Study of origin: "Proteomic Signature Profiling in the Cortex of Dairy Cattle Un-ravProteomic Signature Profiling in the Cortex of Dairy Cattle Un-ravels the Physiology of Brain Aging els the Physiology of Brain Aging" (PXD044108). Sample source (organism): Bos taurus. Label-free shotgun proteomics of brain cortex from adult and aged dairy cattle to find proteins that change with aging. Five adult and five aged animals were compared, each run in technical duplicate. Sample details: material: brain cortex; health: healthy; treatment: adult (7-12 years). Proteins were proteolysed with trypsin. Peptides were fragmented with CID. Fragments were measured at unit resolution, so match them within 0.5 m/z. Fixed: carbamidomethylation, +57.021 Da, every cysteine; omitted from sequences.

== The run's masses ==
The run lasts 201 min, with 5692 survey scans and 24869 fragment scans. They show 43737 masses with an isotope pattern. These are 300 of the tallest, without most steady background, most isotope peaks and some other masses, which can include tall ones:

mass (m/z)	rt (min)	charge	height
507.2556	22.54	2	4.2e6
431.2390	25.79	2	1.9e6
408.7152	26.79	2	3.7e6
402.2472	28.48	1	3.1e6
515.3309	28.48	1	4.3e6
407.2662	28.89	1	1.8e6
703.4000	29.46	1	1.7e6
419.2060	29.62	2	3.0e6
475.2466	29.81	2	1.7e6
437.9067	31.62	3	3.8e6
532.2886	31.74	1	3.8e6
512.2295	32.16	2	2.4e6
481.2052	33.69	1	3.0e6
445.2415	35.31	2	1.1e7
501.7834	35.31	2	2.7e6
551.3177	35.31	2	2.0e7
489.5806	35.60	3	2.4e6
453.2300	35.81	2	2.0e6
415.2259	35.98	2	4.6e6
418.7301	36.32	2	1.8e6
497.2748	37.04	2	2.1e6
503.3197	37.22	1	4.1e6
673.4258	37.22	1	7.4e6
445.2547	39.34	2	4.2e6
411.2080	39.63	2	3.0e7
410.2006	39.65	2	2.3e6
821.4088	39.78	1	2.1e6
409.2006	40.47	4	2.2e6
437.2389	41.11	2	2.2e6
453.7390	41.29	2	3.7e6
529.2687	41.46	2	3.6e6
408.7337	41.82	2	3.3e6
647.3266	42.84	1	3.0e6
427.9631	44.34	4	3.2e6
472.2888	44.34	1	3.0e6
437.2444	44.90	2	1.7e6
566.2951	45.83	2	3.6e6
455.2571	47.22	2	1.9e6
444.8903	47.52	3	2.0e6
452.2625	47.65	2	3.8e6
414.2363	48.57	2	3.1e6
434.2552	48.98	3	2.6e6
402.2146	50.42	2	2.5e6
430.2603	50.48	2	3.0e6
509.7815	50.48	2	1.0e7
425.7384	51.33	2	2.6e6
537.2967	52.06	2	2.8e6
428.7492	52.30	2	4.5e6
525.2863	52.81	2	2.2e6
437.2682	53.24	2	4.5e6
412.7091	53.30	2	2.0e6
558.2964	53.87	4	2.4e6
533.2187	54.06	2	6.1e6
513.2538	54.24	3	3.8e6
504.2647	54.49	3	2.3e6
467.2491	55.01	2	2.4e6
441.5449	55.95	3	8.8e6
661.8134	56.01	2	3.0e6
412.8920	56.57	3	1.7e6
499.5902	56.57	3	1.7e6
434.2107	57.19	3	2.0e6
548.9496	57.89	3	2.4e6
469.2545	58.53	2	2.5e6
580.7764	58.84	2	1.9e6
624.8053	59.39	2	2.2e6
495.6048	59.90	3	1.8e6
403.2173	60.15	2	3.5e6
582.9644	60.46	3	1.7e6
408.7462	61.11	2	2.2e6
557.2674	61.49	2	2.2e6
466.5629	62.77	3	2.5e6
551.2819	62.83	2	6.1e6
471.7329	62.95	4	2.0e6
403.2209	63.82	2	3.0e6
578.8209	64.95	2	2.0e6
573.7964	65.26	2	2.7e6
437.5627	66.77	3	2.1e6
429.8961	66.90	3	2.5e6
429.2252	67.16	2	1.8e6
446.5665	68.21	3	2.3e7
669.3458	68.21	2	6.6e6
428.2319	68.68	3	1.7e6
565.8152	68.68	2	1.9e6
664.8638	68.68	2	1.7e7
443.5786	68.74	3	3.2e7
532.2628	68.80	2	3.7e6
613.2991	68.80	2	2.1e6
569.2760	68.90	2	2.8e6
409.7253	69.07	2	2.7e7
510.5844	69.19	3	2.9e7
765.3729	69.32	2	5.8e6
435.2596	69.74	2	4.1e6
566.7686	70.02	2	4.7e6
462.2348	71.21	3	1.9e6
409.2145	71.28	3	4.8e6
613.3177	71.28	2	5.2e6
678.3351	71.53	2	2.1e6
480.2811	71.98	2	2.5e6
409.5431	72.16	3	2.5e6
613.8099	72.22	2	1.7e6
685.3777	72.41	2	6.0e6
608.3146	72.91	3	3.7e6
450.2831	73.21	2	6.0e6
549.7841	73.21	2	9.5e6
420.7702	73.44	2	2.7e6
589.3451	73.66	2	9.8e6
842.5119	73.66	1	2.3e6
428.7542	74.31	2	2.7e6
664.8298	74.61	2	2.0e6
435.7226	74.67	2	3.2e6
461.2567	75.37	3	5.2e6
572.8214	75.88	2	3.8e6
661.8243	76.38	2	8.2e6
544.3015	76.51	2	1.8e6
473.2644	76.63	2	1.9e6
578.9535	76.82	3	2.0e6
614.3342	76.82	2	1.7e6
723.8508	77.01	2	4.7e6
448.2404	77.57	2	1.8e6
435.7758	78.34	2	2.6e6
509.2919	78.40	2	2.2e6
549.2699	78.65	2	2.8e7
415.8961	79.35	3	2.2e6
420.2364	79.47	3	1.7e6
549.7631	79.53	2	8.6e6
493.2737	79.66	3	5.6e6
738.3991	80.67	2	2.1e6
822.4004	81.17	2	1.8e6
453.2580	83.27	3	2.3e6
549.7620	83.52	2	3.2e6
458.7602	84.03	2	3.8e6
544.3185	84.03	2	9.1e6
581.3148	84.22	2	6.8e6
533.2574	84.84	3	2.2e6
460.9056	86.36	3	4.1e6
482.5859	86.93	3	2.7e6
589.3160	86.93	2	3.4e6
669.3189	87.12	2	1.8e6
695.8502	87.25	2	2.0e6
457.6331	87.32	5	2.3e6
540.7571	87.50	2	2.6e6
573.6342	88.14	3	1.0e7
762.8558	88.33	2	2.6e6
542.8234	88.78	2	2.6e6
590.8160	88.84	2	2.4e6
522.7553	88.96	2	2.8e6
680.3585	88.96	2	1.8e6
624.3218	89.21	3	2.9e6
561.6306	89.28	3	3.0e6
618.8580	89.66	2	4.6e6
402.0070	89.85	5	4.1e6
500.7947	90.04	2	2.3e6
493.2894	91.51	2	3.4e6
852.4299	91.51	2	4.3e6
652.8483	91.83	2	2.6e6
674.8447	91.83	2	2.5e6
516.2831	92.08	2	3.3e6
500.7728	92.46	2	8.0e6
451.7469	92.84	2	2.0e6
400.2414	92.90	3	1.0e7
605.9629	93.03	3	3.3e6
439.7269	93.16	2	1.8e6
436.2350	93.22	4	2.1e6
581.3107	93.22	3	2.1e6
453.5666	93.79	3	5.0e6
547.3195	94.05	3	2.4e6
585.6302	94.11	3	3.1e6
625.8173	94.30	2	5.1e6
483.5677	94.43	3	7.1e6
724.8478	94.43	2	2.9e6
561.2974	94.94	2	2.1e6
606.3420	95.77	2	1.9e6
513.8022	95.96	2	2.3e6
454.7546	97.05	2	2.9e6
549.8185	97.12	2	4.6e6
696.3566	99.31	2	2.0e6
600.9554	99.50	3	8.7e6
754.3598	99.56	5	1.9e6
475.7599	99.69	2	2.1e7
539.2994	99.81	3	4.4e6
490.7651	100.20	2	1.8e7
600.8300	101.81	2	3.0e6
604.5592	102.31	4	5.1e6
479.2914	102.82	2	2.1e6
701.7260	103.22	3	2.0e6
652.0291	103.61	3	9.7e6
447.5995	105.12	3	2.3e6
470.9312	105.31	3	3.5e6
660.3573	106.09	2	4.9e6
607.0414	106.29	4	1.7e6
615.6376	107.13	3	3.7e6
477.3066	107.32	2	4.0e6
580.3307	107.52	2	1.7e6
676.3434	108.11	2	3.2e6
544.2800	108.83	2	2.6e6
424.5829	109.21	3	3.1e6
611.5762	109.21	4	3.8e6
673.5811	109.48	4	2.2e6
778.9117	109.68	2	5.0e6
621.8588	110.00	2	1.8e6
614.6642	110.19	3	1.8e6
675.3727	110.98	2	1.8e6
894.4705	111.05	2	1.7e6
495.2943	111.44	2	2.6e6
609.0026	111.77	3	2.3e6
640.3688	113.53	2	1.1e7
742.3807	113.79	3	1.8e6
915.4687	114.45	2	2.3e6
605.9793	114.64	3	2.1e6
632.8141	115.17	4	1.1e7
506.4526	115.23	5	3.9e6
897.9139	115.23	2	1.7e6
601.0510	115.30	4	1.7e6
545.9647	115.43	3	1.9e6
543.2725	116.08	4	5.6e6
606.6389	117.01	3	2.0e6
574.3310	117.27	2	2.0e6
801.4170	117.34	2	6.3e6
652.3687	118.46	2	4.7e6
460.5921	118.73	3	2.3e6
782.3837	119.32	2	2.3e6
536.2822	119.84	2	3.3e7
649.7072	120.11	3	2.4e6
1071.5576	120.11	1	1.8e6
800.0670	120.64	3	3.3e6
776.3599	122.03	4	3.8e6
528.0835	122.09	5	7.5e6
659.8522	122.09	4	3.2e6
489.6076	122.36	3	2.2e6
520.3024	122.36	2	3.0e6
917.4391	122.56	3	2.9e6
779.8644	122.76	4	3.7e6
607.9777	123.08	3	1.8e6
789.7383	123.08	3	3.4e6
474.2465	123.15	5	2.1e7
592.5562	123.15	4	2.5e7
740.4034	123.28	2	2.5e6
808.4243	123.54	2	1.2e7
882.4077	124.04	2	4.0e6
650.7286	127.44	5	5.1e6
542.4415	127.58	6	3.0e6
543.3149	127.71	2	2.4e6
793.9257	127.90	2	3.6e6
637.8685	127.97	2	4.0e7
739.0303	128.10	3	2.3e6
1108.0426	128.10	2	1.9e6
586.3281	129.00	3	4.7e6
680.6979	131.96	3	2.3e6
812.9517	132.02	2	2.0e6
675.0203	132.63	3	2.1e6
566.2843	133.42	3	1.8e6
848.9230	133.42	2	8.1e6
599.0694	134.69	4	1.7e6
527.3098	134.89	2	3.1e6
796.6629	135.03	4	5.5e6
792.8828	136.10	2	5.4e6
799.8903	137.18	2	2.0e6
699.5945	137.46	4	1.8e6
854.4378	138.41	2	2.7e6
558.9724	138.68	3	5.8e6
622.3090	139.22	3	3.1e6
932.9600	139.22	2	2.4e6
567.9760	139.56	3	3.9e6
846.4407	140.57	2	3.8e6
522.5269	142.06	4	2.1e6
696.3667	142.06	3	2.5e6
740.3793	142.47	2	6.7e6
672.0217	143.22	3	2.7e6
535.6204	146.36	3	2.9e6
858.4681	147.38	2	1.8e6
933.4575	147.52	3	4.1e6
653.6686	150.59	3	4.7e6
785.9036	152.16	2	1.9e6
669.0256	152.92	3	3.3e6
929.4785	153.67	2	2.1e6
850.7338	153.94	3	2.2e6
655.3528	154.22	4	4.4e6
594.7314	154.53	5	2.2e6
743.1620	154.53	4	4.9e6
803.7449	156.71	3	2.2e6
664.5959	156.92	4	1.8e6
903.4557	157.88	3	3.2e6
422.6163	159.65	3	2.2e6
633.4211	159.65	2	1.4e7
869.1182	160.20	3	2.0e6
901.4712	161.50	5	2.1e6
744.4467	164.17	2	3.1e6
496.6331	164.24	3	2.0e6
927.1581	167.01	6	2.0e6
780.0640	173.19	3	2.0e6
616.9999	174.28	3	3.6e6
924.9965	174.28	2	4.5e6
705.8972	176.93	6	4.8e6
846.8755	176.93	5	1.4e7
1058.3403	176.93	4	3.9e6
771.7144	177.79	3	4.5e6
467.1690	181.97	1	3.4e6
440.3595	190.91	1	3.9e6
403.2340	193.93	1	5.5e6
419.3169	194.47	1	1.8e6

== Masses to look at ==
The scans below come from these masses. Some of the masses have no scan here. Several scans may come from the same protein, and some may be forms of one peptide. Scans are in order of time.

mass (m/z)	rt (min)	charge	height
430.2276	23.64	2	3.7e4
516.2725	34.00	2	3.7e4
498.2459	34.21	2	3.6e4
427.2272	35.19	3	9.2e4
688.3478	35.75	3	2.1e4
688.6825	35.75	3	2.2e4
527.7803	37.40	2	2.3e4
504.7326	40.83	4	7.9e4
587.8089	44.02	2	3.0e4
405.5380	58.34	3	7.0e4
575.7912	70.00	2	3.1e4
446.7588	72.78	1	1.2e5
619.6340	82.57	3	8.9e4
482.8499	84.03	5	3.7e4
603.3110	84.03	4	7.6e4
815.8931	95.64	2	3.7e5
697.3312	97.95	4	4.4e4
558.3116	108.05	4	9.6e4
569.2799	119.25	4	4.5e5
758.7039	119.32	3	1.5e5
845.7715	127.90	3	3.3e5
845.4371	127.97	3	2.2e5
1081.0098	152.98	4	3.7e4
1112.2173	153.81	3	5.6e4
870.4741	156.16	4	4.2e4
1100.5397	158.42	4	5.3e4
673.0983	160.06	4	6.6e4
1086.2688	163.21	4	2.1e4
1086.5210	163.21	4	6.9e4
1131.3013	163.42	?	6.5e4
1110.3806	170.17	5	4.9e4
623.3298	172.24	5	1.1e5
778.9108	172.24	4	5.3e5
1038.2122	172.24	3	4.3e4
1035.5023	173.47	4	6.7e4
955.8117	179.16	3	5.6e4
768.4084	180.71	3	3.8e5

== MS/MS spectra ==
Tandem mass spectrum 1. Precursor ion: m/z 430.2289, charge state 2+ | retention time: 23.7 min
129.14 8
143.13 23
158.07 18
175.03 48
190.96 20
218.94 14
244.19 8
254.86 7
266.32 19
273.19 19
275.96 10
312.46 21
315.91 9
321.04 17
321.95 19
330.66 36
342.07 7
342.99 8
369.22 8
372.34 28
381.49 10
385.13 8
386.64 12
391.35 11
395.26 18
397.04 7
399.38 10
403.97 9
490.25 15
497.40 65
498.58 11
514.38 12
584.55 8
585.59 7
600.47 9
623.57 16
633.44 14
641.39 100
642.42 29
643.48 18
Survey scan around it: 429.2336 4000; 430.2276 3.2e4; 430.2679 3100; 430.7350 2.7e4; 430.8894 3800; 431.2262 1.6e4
First choice: SMGSPRPK
Probability: 0.99
Could also be: nothing close
Protein: Adducin 2 (ADD2, F1MXA4)
Peak assignments:
129.14 y1-H2O
190.96 a2
218.94 b2
244.19 y2
275.96 b3
497.40 y4
498.58 y4 13C
584.55 y5
641.39 y6
642.42 y6 13C

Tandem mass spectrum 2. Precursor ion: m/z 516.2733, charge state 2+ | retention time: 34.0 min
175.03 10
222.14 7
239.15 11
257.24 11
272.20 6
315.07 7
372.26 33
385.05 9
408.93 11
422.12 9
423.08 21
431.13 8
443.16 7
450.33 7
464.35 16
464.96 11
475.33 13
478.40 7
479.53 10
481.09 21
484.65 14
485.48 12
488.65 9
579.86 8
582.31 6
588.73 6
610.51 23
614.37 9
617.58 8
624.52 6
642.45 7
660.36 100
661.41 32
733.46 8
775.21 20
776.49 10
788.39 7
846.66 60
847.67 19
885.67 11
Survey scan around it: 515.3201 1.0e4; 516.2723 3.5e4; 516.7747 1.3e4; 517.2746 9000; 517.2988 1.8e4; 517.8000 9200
First choice: GKADPLSSEK
Probability: 0.99
Could also be: nothing close
Protein: G protein regulated inducer of neurite outgrowth 1 (GPRIN1, F1N748)
Peak assignments:
239.15 b3-H2O
257.24 b3
372.26 b4
450.33 y4
582.31 b6
642.45 y6-H2O
660.36 y6
661.41 y6 13C
775.21 y7
846.66 y8
847.67 y8 13C
885.67 b9

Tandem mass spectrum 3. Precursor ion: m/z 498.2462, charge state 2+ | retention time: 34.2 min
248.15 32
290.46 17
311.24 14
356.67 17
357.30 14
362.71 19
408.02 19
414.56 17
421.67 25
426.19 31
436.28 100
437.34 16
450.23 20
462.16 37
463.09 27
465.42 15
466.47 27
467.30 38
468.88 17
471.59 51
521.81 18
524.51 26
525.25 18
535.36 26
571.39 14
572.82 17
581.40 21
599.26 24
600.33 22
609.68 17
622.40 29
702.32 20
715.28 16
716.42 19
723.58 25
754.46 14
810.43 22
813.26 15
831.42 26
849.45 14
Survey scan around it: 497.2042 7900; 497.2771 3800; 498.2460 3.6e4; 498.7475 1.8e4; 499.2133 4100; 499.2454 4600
First choice: QGSTSVGMTK
Probability: 0.99
Could also be: nothing close
Protein: G protein regulated inducer of neurite outgrowth 1 (GPRIN1, F1N748)
Peak assignments:
248.15 y2
357.30 b4-NH3
436.28 y4
437.34 y4 13C
535.36 y5
599.26 b7-H2O
622.40 y6
810.43 y8
831.42 b9-H2O
849.45 b9

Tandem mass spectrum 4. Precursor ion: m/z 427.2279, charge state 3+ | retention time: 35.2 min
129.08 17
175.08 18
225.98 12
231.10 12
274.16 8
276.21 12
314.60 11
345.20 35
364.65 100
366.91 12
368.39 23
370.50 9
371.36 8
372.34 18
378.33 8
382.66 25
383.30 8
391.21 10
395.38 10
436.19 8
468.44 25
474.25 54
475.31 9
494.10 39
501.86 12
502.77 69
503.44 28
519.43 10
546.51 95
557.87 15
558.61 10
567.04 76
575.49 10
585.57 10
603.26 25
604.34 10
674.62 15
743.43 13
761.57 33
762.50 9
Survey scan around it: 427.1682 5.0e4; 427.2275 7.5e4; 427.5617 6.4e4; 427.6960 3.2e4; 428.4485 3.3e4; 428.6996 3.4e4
First choice: FKDKSAEEAVR
Probability: 0.99
Could also be: nothing close
Protein: Tubulin polymerization-promoting protein (TPPP, Q27957)
Peak assignments:
175.08 y1
274.16 y2
276.21 b2
345.20 y3
391.21 b3
468.44 b8++
474.25 y4
475.31 y4 13C
502.77 y9++
567.04 y10++
603.26 y5
604.34 y5 13C

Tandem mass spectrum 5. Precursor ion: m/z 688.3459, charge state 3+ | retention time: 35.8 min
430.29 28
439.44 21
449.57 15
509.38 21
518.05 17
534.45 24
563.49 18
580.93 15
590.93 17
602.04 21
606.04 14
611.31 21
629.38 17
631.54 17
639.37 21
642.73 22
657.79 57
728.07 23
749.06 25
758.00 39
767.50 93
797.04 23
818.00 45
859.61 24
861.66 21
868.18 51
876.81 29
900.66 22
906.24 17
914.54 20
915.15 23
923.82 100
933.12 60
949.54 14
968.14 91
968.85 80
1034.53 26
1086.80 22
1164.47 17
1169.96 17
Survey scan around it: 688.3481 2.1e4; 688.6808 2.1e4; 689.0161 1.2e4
First choice: KAETTPSGQEGTSSAGKVEAK
Probability: 0.90
Could also be: nothing close
Protein: G protein regulated inducer of neurite outgrowth 1 (GPRIN1, F1N748)
Peak assignments:
430.29 b4
518.05 y11++
631.54 y6
868.18 y18++
876.81 y9
900.66 b9
923.82 b19++
968.14 y20++
1034.53 y11
1086.80 b11

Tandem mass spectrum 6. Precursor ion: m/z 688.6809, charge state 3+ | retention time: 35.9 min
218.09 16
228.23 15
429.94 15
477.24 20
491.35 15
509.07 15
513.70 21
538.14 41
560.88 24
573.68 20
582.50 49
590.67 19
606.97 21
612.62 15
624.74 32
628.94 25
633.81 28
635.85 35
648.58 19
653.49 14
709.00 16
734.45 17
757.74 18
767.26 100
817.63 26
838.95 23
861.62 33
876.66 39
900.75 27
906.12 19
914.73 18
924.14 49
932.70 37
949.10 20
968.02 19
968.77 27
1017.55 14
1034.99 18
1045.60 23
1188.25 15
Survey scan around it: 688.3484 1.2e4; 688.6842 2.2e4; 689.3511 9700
First choice: KAETTPSGQEGTSSAGKVEAK as its M+1 isotope
Probability: 0.60
Could also be: KAETTPSGQ[Deamidated]EGTSSAGKVEAK [0.20]
The 1 Da shift has two readings: isotope or deamidation.
Protein: G protein regulated inducer of neurite outgrowth 1 (GPRIN1, F1N748), if the peptide is right
Peak assignments under the best match:
218.09 y2
582.50 y12++
628.94 b13-H2O++
767.26 y16++
817.63 y17++
876.66 y9
914.73 b19-H2O++
932.70 y19++
968.02 y20++
1017.55 y11-NH3

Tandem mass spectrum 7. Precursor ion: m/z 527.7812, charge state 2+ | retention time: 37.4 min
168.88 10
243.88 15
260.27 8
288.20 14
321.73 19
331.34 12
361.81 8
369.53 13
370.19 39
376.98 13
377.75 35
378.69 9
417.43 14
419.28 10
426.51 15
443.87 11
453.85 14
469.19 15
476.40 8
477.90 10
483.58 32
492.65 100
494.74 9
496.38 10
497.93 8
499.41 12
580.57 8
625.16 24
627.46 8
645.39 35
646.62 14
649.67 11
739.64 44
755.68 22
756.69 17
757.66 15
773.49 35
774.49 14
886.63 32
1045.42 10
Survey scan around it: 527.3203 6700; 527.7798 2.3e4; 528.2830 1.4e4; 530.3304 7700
First choice: APLQQEGSPK
Probability: 0.99
Could also be: nothing close
Protein: Protein piccolo (PCLO, F1N415)
Peak assignments:
331.34 y3
443.87 y8++
483.58 y9-H2O++
492.65 y9++
499.41 y5-H2O
627.46 y6-H2O
645.39 y6
773.49 y7
774.49 y7 13C
886.63 y8

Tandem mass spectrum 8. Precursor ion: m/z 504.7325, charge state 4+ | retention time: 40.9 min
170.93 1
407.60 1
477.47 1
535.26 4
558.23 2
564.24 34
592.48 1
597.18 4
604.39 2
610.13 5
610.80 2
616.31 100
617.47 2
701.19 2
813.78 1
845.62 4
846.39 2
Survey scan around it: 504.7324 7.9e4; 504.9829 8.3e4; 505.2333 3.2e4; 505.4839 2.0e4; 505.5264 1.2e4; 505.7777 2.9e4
First choice: no confident match

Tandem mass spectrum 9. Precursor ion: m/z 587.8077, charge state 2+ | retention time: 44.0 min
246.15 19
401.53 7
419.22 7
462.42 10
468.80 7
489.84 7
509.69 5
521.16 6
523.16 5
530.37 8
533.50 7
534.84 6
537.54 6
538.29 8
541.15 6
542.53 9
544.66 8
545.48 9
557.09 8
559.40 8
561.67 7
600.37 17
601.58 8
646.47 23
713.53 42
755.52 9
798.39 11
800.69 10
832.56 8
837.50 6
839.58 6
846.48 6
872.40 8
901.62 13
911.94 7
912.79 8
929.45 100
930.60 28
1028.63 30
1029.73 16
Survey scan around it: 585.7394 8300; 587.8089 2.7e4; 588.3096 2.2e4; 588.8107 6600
First choice: RGEQELSEVK
Probability: 0.99
Could also be: nothing close
Protein: Neutral amino acid transporter A (SLC1A4, A2VDL4)
Peak assignments:
246.15 y2
462.42 y4
600.37 b5
713.53 b6
800.69 b7
832.56 y7
901.62 a8
929.45 b8
930.60 b8 13C
1028.63 b9
1029.73 b9 13C

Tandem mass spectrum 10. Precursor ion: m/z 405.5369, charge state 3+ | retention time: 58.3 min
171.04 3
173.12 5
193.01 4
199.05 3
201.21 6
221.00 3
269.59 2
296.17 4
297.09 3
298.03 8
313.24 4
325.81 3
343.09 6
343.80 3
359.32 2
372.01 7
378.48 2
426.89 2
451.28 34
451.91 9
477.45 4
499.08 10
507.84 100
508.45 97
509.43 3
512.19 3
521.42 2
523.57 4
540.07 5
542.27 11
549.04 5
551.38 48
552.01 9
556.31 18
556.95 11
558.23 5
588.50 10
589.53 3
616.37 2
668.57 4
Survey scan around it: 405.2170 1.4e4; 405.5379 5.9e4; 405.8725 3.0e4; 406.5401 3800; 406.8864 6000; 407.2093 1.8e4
First choice: LSLSEAHAACR
Probability: 0.99
Could also be: nothing close
Protein: Hyaluronan and proteoglycan link protein 2 (HAPLN2, Q0VD13)
Peak assignments:
173.12 a2
201.21 b2
296.17 b3-H2O
451.28 y8++
499.08 y9-H2O++ or y9-NH3++
507.84 y9++
542.27 y10-H2O++
551.38 y10++

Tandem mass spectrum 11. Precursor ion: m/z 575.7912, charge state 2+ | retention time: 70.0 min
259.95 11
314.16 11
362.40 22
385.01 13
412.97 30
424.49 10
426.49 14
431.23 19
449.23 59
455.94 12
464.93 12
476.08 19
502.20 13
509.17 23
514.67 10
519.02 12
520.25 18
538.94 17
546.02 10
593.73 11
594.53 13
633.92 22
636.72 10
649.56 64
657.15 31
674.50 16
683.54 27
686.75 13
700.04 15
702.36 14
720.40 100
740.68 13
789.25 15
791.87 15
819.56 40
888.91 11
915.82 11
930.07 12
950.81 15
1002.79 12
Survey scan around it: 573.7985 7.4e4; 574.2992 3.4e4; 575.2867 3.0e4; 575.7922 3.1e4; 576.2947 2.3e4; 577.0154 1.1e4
First choice: EAMVASLSNTK
Probability: 0.90
Could also be: nothing close
Protein: Adenylate kinase isoenzyme 5 (Ak5, A4IFD0)
Peak assignments:
314.16 b3-H2O
362.40 y3
431.23 b4
449.23 y4
476.08 y9++
502.20 b5
649.56 y6
702.36 b7
720.40 y7
789.25 b8
819.56 y8

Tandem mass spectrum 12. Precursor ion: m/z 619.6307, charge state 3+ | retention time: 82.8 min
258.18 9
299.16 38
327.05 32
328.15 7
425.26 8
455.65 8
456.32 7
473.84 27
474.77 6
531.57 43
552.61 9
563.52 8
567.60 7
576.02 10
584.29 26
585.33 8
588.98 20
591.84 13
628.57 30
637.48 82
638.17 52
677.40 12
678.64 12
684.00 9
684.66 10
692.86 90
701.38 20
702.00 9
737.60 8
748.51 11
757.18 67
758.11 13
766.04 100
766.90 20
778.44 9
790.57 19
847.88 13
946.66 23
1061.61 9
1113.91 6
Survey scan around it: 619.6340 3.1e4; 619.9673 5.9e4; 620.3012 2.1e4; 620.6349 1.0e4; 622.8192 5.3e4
First choice: YYEQPDN[Deamidated]GVLNYPKR
Probability: 0.99
Could also be: nothing close
Protein: Sodium/potassium-transporting ATPase subunit beta-2 (ATP1B2, Q28030)
Peak assignments:
299.16 a2
327.05 b2
473.84 y8++
531.57 y9++
563.52 y4
584.29 b4
585.33 b4 13C
588.98 y10++
628.57 y11-H2O++
637.48 y11++
677.40 y5
701.38 y12++
766.04 y13++
790.57 y6
847.88 y14++
946.66 y8
1061.61 y9

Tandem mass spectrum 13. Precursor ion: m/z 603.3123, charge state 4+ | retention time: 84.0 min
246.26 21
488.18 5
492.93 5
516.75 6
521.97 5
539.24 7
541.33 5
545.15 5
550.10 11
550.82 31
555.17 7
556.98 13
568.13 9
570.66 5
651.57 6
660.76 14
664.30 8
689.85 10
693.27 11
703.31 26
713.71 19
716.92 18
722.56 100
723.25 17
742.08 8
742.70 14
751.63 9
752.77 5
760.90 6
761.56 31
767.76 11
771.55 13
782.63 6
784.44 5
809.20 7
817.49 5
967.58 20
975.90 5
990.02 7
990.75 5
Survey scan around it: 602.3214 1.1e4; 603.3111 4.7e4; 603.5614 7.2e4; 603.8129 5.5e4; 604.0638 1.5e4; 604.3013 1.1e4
First choice: VSFSKPDSHGGVPINHYQVDVK
Probability: 0.99
Could also be: nothing close
Protein: Neural cell adhesion molecule 2 (NCAM2, A0A3Q1MA33)
Peak assignments:
246.26 y2
664.30 y18+++
693.27 y19+++
713.71 y13++
722.56 b20+++
751.63 y6
752.77 y6 13C
761.56 b7
771.55 y21+++

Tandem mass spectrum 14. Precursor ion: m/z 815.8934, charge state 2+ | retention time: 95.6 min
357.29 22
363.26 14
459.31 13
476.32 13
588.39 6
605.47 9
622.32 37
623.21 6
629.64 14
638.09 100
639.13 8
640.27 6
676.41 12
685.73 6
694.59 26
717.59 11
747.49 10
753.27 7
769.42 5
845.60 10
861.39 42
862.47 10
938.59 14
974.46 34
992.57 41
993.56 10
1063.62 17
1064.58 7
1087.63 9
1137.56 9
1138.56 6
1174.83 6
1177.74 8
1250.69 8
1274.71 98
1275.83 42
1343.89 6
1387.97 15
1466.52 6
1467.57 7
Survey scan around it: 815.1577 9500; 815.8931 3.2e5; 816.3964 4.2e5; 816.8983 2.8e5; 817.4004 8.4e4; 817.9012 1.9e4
First choice: QDLPNAMNAAEITDK
Probability: 0.99
Could also be: nothing close
Protein: ADP-ribosylation factor 3 (ARF3, Q5E9I6) (or a close relative)
Peak assignments:
357.29 b3
363.26 y3
459.31 y4-NH3
476.32 y4
588.39 y5-NH3
605.47 y5
622.32 b6-NH3
623.21 b6-NH3 13C
638.09 y12++
676.41 y6
694.59 y13++
747.49 y7
753.27 b7-NH3
861.39 y8
862.47 y8 13C
938.59 b9-NH3
992.57 y9
993.56 y9 13C
1063.62 y10
1064.58 y10 13C
1137.56 b11-H2O
1177.74 y11
1250.69 b12-H2O
1274.71 y12
1275.83 y12 13C
1387.97 y13

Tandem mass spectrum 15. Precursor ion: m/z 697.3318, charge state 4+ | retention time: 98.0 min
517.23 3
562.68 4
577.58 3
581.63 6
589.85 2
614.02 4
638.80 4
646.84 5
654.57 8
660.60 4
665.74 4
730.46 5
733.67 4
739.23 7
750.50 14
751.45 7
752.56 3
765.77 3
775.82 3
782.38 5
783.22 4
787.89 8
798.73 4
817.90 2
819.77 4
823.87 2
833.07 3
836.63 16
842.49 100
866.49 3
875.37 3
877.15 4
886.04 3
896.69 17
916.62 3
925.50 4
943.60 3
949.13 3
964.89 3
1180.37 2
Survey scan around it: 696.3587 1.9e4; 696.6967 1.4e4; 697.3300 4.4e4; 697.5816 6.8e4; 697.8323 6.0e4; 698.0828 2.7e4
First choice: VYYFNHITNASQWERPSGNSSGSGK
Probability: 0.99
Could also be: nothing close
Protein: Peptidyl-prolyl cis-trans isomerase NIMA-interacting 1 (PIN1, Q5BIN5)
Peak assignments:
787.89 y22+++
817.90 y16++
842.49 y23+++
896.69 y24+++
925.50 y18++

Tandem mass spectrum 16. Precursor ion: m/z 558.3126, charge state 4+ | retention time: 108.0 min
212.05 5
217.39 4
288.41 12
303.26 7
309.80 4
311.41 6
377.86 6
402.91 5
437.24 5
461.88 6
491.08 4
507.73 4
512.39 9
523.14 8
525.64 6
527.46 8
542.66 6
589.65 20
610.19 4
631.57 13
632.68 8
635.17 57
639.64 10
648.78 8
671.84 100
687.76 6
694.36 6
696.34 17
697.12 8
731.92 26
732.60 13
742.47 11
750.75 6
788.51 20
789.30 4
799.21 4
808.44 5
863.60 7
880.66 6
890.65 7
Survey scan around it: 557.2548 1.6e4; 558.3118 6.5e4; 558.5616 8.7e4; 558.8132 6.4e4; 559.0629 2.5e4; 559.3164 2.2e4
First choice: no peptide assigned

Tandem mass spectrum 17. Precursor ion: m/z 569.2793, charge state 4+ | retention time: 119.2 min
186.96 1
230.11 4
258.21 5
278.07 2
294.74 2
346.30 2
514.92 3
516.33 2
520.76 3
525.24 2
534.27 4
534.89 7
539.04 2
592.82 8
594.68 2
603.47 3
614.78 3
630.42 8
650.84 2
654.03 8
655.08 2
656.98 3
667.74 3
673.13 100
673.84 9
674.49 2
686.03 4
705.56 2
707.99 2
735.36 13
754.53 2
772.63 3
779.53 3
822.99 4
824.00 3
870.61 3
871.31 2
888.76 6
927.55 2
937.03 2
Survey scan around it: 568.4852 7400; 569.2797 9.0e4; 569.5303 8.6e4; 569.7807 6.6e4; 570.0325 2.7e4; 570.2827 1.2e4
First choice: AWGAIMTEADKVSELHQEMK
Probability: 0.99
Could also be: nothing close
Protein: Protein kinase C and casein kinase substrate in neurons protein 1 (PACSIN1, A7MBI0)
Peak assignments:
230.11 a2
258.21 b2
278.07 y2
614.78 y10++
735.36 y19+++
772.63 y13++
822.99 y14++
870.61 b16++

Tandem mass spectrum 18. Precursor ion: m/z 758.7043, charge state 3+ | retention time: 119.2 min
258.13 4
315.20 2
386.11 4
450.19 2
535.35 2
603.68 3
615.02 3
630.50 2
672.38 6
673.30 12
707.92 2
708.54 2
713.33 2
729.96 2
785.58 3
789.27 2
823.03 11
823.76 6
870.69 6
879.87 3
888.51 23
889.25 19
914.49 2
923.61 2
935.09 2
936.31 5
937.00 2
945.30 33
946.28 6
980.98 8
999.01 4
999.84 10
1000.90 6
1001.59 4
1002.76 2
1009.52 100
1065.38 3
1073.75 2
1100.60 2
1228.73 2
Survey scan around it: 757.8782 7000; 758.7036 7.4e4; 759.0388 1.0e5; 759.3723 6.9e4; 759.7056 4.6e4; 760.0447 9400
Same neutral mass as scan 17, in a different charge state and at about the same time. Shared peaks include scan 17's b2, b16++, y10++ and y14++.
First choice: AWGAIMTEADKVSELHQEMK
Probability: 0.99
Could also be: nothing close
Protein: Protein kinase C and casein kinase substrate in neurons protein 1 (PACSIN1, A7MBI0)
Peak assignments:
258.13 b2
315.20 b3
386.11 b4
535.35 y4
615.02 y10++
673.30 y18+++
785.58 y6
823.03 y14++
870.69 b16++
888.51 y15++
945.30 y16++
999.01 b18++
1001.59 y8
1002.76 y8 13C
1100.60 y9
1228.73 y10

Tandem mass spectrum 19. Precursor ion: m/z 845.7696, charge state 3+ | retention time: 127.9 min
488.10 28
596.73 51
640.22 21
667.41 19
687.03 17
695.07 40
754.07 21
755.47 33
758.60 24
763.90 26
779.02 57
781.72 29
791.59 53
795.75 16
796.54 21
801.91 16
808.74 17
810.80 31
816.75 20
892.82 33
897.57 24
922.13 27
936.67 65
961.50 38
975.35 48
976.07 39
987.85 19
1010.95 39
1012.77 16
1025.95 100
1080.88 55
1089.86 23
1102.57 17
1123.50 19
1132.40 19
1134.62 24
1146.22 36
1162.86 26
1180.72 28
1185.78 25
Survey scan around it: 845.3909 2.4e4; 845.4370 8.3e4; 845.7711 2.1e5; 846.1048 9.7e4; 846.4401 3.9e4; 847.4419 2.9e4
First choice: DQLQTFSEEHPVLLTEAPLNPR as its M+1 isotope
Probability: 0.80
Could also be: nothing close
Protein: Actin related protein 1A (ACTR1A, F2Z4F0), if the peptide is right
Peak assignments:
596.73 y5
796.54 y7
810.80 b14-H2O++
897.57 y8
975.35 y17++
1010.95 y9
1025.95 y18++
1089.86 y19++
1123.50 b20-H2O++
1132.40 b20++
1146.22 y20++
1180.72 b21++

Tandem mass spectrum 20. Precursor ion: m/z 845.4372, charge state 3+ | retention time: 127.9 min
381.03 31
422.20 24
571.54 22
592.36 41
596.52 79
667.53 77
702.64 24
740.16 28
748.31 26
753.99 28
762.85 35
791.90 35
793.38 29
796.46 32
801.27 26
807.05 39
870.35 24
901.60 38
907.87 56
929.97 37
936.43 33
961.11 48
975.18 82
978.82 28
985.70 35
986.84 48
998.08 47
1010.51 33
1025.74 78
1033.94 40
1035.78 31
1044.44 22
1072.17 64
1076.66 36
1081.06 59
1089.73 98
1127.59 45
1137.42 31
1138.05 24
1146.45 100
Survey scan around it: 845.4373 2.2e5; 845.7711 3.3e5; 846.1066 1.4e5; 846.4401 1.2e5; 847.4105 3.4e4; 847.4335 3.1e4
First choice: DQLQTFSEEHPVLLTEAPLNPR
Probability: 0.90
Could also be: nothing close
Protein: Actin related protein 1A (ACTR1A, F2Z4F0)
Peak assignments:
596.52 y5
667.53 y6
753.99 b13-H2O++
762.85 b13++
793.38 y14++
796.46 y7
801.27 y21-H2O+++
870.35 b15++
901.60 y16++
975.18 y17++
1010.51 y9
1025.74 y18++
1089.73 y19++
1146.45 y20++

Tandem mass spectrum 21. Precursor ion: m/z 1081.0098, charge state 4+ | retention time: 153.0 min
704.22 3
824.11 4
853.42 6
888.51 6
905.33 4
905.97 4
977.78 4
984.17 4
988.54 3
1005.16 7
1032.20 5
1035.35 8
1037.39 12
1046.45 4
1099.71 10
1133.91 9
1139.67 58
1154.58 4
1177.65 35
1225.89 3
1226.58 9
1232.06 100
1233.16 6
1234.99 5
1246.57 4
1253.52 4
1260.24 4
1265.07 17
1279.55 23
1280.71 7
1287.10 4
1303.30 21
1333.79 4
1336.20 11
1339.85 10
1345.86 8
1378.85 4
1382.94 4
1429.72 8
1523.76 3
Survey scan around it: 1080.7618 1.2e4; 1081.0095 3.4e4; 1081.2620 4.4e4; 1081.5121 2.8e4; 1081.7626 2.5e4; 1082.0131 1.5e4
First choice: ASQQNVYNPSEGSTWNPFDDDNFSKLTAEELLNKDFAK as its M+1 isotope
Probability: 0.35
Could also be: ASQQNVYNPSEGSTWNPFDDDN[Deamidated]FSKLTAEELLNKDFAK [0.15]; ASQQNVYNPSEGSTWN[Deamidated]PFDDDNFSKLTAEELLNKDFAK [0.15]; ASQQNVYNPSEGSTWNPFDDDNFSKLTAEELLN[Deamidated]KDFAK [0.05]
Protein: AP2-associated protein kinase 1 (AAK1, F1MH24), if the peptide is right
Peak assignments under the best match:
905.33 b8
1099.71 y19++
1139.67 y30+++
1232.06 y32+++
1265.07 y33+++
1279.55 y22++
1336.20 y23++
1378.85 y12

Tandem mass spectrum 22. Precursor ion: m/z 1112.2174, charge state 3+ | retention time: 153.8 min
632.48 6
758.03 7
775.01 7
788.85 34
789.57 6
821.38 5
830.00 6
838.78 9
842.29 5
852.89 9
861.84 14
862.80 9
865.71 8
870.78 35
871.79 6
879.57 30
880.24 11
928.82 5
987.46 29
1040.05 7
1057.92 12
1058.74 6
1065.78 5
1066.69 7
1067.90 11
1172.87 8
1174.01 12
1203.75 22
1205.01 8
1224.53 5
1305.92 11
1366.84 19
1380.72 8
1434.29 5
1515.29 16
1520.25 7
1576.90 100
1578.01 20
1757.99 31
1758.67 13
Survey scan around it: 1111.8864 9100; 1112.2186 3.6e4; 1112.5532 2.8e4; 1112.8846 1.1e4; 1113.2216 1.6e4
First choice: SSSGMPIRIENPNQFVPLYTDPQEVLDMR as its M+1 isotope
Probability: 0.85
Could also be: nothing close
Protein: Adducin 2 (ADD2, F1MXA4)
Peak assignments:
632.48 a7
788.85 y13++
838.78 y14++
870.78 b16-H2O++
879.57 b16++
987.46 y8
1172.87 b11
1174.01 b21++
1203.75 y10
1366.84 y11
1576.90 y13
1578.01 y13 13C
1757.99 b16

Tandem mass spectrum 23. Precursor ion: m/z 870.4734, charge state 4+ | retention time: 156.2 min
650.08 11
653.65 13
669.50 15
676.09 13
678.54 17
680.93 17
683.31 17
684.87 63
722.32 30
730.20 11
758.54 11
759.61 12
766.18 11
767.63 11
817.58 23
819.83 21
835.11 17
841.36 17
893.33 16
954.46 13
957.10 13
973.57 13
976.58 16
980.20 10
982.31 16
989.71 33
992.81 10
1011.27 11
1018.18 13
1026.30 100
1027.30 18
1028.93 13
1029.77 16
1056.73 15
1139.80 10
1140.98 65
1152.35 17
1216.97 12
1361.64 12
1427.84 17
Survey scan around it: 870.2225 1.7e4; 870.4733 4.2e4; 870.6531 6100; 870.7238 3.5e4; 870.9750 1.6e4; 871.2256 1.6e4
First choice: DAVLLVFANKQDLPNAMNAAEITDKLGLHSLR as its M+1 isotope
Probability: 0.45
Could also be: DAVLLVFANKQDLPNAMN[Deamidated]AAEITDKLGLHSLR [0.05]
The 1 Da shift has two readings: isotope or deamidation.
Protein: ADP-ribosylation factor 3 (ARF3, Q5E9I6) (or a close relative), if the peptide is right
Peak assignments under the best match:
722.32 y20+++
758.54 b7
989.71 y27+++ or b28+++
1026.30 y19++
1139.80 y10
1427.84 b13

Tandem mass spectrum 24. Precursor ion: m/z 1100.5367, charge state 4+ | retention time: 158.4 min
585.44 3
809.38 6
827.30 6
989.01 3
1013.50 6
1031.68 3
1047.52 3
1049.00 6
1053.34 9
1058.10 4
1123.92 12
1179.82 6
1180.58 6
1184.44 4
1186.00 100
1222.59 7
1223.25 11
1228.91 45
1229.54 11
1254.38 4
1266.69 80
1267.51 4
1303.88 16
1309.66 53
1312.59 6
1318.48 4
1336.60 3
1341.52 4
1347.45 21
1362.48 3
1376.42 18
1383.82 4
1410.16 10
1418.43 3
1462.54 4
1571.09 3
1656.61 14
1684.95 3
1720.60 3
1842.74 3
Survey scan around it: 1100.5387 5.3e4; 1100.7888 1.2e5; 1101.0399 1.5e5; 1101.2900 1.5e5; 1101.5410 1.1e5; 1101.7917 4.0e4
First choice: TATSLELEWDNSEAEVQEYKVEYSTLAGEQYHELLVPK
Probability: 0.90
Could also be: nothing close
Protein: Tenascin-R (TNR, E1BKN2)
Peak assignments:
989.01 y17++
1013.50 b9-H2O
1031.68 b9
1047.52 y27+++
1123.92 y29+++
1184.44 y20++
1186.00 y30+++
1228.91 y31+++
1266.69 y32+++
1303.88 y22-H2O++ or y33-NH3+++
1309.66 y33+++
1362.48 y23++
1376.42 y35+++
1383.82 y12
1410.16 y36+++
1462.54 y25++

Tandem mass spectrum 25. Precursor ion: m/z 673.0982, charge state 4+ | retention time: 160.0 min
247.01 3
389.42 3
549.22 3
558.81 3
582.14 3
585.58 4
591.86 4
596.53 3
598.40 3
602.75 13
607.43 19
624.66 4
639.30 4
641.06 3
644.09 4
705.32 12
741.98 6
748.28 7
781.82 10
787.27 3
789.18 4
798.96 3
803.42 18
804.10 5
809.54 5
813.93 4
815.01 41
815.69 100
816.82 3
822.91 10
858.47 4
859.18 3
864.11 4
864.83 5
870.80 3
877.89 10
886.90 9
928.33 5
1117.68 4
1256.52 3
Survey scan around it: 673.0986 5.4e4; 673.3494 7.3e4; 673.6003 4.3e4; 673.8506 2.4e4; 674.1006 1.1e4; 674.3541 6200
First choice: VFTTQELVQAFTHAPAMLEADKGGK
Probability: 0.90
Could also be: nothing close
Protein: Activator of 90 kDa heat shock protein ATPase homolog 1 (AHSA1, Q3T0G3)
Peak assignments:
247.01 b2
389.42 y4
558.81 y11++
705.32 y20+++
781.82 y22+++
815.01 y23+++
822.91 y16++
877.89 y17-NH3++ or y17-H2O++
886.90 y17++
1117.68 b10

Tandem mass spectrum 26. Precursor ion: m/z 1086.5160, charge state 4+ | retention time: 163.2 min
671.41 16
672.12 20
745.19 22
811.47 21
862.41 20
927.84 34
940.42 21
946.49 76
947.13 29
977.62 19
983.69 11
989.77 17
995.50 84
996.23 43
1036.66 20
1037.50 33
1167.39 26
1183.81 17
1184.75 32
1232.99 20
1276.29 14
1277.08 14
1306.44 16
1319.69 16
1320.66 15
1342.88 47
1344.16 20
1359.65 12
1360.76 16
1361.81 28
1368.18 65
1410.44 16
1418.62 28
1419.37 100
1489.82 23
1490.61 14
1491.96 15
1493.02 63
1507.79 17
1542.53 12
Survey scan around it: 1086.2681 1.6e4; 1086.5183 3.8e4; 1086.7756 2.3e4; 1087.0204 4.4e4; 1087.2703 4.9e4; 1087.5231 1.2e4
First choice: QIADFMASTSHAVFPTSSMNFSMMTPINDLHTADSLNLAK as its M+1 isotope
Probability: 0.30
Could also be: Q[Deamidated]IADFMASTSHAVFPTSSMNFSMMTPINDLHTADSLNLAK [0.25]; QIADFMASTSHAVFPTSSMN[Deamidated]FSMMTPINDLHTADSLNLAK [0.10]; QIADFMASTSHAVFPTSSMNFSMMTPINDLHTADSLN[Deamidated]LAK [0.10]
Protein: Adducin 2 (ADD2, F1MXA4), if the peptide is right
Peak assignments under the best match:
811.47 y15++
927.84 y17++
946.49 y26+++
995.50 y27+++
1036.66 y19++
1167.39 y21++
1232.99 y22++
1276.29 y23++
1319.69 y24++
1344.16 y37+++
1359.65 b13
1418.62 y26++
1507.79 y14-NH3

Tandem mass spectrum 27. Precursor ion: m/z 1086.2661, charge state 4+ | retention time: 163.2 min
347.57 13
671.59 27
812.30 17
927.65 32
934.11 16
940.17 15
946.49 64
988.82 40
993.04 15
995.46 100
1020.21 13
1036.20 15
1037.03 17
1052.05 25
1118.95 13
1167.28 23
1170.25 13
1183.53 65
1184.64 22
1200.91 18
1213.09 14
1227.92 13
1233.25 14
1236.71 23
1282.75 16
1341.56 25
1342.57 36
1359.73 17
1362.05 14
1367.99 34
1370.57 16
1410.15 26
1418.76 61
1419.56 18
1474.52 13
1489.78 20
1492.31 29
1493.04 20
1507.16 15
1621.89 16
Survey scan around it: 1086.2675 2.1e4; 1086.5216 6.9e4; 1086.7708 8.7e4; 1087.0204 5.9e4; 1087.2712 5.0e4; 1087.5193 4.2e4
First choice: QIADFMASTSHAVFPTSSMNFSMMTPINDLHTADSLNLAK
Probability: 0.90
Could also be: nothing close
Protein: Adducin 2 (ADD2, F1MXA4)
Peak assignments:
927.65 y17++
940.17 b18++
946.49 y26+++
993.04 y18++
995.46 y27+++
1052.05 y29+++
1167.28 y21++
1213.09 y34+++
1341.56 b13-H2O
1342.57 b13-NH3
1359.73 b13
1367.99 y38+++
1370.57 y25++
1418.76 y26++
1489.78 b14-NH3
1492.31 y27++
1621.89 y15

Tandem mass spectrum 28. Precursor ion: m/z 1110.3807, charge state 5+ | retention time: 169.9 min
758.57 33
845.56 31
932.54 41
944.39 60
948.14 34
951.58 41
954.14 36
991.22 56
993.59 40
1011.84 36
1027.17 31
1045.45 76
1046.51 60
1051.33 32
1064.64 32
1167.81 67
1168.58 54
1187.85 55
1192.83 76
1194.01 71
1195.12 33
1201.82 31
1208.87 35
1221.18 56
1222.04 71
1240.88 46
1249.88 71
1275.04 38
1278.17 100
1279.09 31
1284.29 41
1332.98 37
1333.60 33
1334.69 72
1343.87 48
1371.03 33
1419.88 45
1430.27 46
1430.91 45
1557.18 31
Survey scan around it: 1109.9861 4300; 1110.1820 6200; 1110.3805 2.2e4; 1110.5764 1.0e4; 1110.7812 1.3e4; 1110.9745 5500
First choice: not identified

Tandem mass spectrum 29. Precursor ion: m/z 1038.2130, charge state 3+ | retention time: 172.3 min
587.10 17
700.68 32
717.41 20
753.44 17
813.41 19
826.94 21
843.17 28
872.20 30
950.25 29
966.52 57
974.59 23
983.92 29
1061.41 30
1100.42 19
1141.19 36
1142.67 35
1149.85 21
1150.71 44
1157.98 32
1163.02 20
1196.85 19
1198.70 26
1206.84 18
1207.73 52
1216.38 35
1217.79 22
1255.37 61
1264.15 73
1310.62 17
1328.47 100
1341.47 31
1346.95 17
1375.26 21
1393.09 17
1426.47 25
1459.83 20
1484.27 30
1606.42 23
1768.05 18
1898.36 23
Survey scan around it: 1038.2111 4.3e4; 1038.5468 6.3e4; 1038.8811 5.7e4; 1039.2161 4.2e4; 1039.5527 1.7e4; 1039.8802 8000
First choice: SELKELINNELSHFLEEIKEQEVVDK
Probability: 0.90
Could also be: nothing close
Protein: Protein S100-B (S100B, P02638)
Peak assignments:
700.68 b6
717.41 y6
813.41 b7
843.17 y21+++
872.20 y14++
966.52 y24+++
974.59 y8
1150.71 y19++
1198.70 b20++ or y10-H2O
1216.38 y10
1264.15 y21++
1328.47 y22++
1426.47 b24++
1768.05 b15

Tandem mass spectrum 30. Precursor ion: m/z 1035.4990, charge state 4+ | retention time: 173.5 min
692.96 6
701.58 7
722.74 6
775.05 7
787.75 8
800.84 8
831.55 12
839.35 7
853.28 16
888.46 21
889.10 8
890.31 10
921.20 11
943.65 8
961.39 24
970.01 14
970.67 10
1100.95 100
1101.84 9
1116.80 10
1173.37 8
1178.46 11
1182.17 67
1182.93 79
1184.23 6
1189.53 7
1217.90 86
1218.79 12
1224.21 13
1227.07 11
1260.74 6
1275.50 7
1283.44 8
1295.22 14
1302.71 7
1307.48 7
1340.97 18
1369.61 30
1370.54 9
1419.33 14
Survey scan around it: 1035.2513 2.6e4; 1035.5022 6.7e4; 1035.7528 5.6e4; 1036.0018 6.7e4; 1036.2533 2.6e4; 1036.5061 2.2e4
First choice: WGLLPVSHDALLVGDMAYYDFN[Deamidated]GEMEQEADRINLQK
Probability: 0.35
Could also be: WGLLPVSHDALLVGDMAYYDFNGEMEQEADRIN[Deamidated]LQK [0.20]; WGLLPVSHDALLVGDMAYYDFNGEMEQEADRINLQ[Deamidated]K [0.10]; WGLLPVSHDALLVGDMAYYDFNGEMEQ[Deamidated]EADRINLQK [0.10]
These differ only in where the modification sits.
Protein: Adducin 2 (ADD2, F1MXA4), if the peptide is right
Peak assignments under the best match:
701.58 b13++
787.75 b15++
853.28 b16++
888.46 b17++ or y15++
890.31 b8
970.01 b18++
1100.95 y18++
1182.17 y19++ or b21++
1189.53 b11
1217.90 y20++
1224.21 y32+++
1302.71 b12
1340.97 y22++
1369.61 y23++
1419.33 y24++

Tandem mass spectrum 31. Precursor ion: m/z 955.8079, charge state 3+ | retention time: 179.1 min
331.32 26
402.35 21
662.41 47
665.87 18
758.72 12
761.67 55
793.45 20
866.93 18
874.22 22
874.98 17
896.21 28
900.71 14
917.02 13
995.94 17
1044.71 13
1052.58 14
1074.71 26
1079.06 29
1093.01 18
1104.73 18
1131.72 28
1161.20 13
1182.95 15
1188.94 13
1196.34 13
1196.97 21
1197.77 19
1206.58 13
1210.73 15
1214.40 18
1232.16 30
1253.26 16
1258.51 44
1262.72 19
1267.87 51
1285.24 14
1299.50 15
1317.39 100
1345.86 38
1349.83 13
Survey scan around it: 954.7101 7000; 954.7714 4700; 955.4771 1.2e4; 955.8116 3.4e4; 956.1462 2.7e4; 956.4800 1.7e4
First choice: LQGTHYSVQSDIWSMGLSLVEMAVGR as its M+1 isotope
Probability: 0.85
Could also be: nothing close
Protein: Dual specificity mitogen-activated protein kinase kinase 1 (MAP2K1, A0AAA9TQR1)
Peak assignments:
331.32 y3
402.35 y4
662.41 y6
758.72 b13++
761.67 y7
896.21 b16++
917.02 y17-H2O++
995.94 b18++
1052.58 b19++
1074.71 y10
1131.72 y11
1232.16 b22++
1262.72 y12
1267.87 b23++
1317.39 b24++
1345.86 b25++
1349.83 y13

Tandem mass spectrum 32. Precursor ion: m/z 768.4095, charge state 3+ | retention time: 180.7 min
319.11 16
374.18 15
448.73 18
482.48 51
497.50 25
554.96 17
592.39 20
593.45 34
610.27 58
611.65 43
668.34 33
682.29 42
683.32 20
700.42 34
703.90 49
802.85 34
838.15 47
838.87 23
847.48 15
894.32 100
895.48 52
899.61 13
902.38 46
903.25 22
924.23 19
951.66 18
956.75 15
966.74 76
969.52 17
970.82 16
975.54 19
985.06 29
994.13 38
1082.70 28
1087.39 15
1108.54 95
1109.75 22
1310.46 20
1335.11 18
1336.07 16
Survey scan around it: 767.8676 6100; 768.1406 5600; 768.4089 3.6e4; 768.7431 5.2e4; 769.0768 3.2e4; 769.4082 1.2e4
First choice: [Acetyl]-SELEKAVVALIDVFHQYSGR
Probability: 0.99
Could also be: nothing close
Protein: Protein S100-B (S100B, P02638)
Peak assignments:
319.11 y3
374.18 y6++
482.48 y4
497.50 y8++
554.96 y9++
592.39 y5-H2O
610.27 y5
611.65 y10++
668.34 y11++
682.29 b6-H2O or y18+++
700.42 b6
802.85 y14++
838.15 y15++
838.87 b15-H2O++ or b15-NH3++
847.48 b15++
894.32 y7
895.48 y7 13C
902.38 y16++
951.66 b9-H2O
966.74 y17++
969.52 b9
975.54 y8-H2O
1082.70 b10
1087.39 y19++
1108.54 y9

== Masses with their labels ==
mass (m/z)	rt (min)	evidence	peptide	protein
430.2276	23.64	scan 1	SMGSPRPK	ADD2
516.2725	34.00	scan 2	GKADPLSSEK	GPRIN1
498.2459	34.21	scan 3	QGSTSVGMTK	GPRIN1
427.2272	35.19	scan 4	FKDKSAEEAVR	TPPP
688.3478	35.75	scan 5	KAETTPSGQEGTSSAGKVEAK	GPRIN1
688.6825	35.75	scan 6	KAETTPSGQEGTSSAGKVEAK as its M+1 isotope (uncertain)	GPRIN1, if the peptide is right
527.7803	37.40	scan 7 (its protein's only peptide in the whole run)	APLQQEGSPK	PCLO (rests on one peptide)
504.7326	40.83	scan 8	not assigned	-
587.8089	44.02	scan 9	RGEQELSEVK	SLC1A4
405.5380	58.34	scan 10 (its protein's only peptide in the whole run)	LSLSEAHAACR	HAPLN2 (rests on one peptide)
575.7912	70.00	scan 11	EAMVASLSNTK	Ak5
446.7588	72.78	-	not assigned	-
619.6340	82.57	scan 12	YYEQPDN[Deamidated]GVLNYPKR	ATP1B2
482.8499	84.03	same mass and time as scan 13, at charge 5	VSFSKPDSHGGVPINHYQVDVK	NCAM2
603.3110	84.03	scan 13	VSFSKPDSHGGVPINHYQVDVK	NCAM2
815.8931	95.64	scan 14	QDLPNAMNAAEITDK	ARF3 (or a close relative)
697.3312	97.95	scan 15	VYYFNHITNASQWERPSGNSSGSGK	PIN1
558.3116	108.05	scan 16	not assigned	-
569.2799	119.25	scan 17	AWGAIMTEADKVSELHQEMK	PACSIN1
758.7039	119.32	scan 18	AWGAIMTEADKVSELHQEMK	PACSIN1
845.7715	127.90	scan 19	DQLQTFSEEHPVLLTEAPLNPR as its M+1 isotope (uncertain)	ACTR1A, if the peptide is right
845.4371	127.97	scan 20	DQLQTFSEEHPVLLTEAPLNPR	ACTR1A
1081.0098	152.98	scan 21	ASQQNVYNPSEGSTWNPFDDDNFSKLTAEELLNKDFAK as its M+1 isotope (only a guess)	AAK1, if the peptide is right
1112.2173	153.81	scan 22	SSSGMPIRIENPNQFVPLYTDPQEVLDMR as its M+1 isotope	ADD2
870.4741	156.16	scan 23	DAVLLVFANKQDLPNAMNAAEITDKLGLHSLR as its M+1 isotope (only a guess)	ARF3 (or a close relative), if the peptide is right
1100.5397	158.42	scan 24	TATSLELEWDNSEAEVQEYKVEYSTLAGEQYHELLVPK	TNR
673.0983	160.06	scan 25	VFTTQELVQAFTHAPAMLEADKGGK	AHSA1
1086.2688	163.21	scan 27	QIADFMASTSHAVFPTSSMNFSMMTPINDLHTADSLNLAK	ADD2
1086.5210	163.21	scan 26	QIADFMASTSHAVFPTSSMNFSMMTPINDLHTADSLNLAK as its M+1 isotope (only a guess)	ADD2, if the peptide is right
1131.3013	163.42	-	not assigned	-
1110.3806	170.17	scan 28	not assigned	-
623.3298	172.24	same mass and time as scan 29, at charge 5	SELKELINNELSHFLEEIKEQEVVDK	S100B
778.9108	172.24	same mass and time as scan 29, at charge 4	SELKELINNELSHFLEEIKEQEVVDK	S100B
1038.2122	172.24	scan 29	SELKELINNELSHFLEEIKEQEVVDK	S100B
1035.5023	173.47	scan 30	WGLLPVSHDALLVGDMAYYDFN[Deamidated]GEMEQEADRINLQK (only a guess)	ADD2, if the peptide is right
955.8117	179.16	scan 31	LQGTHYSVQSDIWSMGLSLVEMAVGR as its M+1 isotope	MAP2K1
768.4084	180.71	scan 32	[Acetyl]-SELEKAVVALIDVFHQYSGR	S100B

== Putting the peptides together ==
- Scans 1, 22 and 27: 3 peptides of Adducin 2 (ADD2, F1MXA4). These scans cover residues 89-128, 452-459 and 471-499 of its 724 residues. Scans 26 and 30 may belong here too.
- Scans 2, 3 and 5: 3 peptides of G protein regulated inducer of neurite outgrowth 1 (GPRIN1, F1N748). These scans cover residues 358-367, 484-493 and 597-617 of its 963 residues. Scan 6 may belong here too.
- Scans 29 and 32: 2 peptides of Protein S100-B (S100B, P02638). These scans cover residues 2-21 and 31-56 of its 92 residues.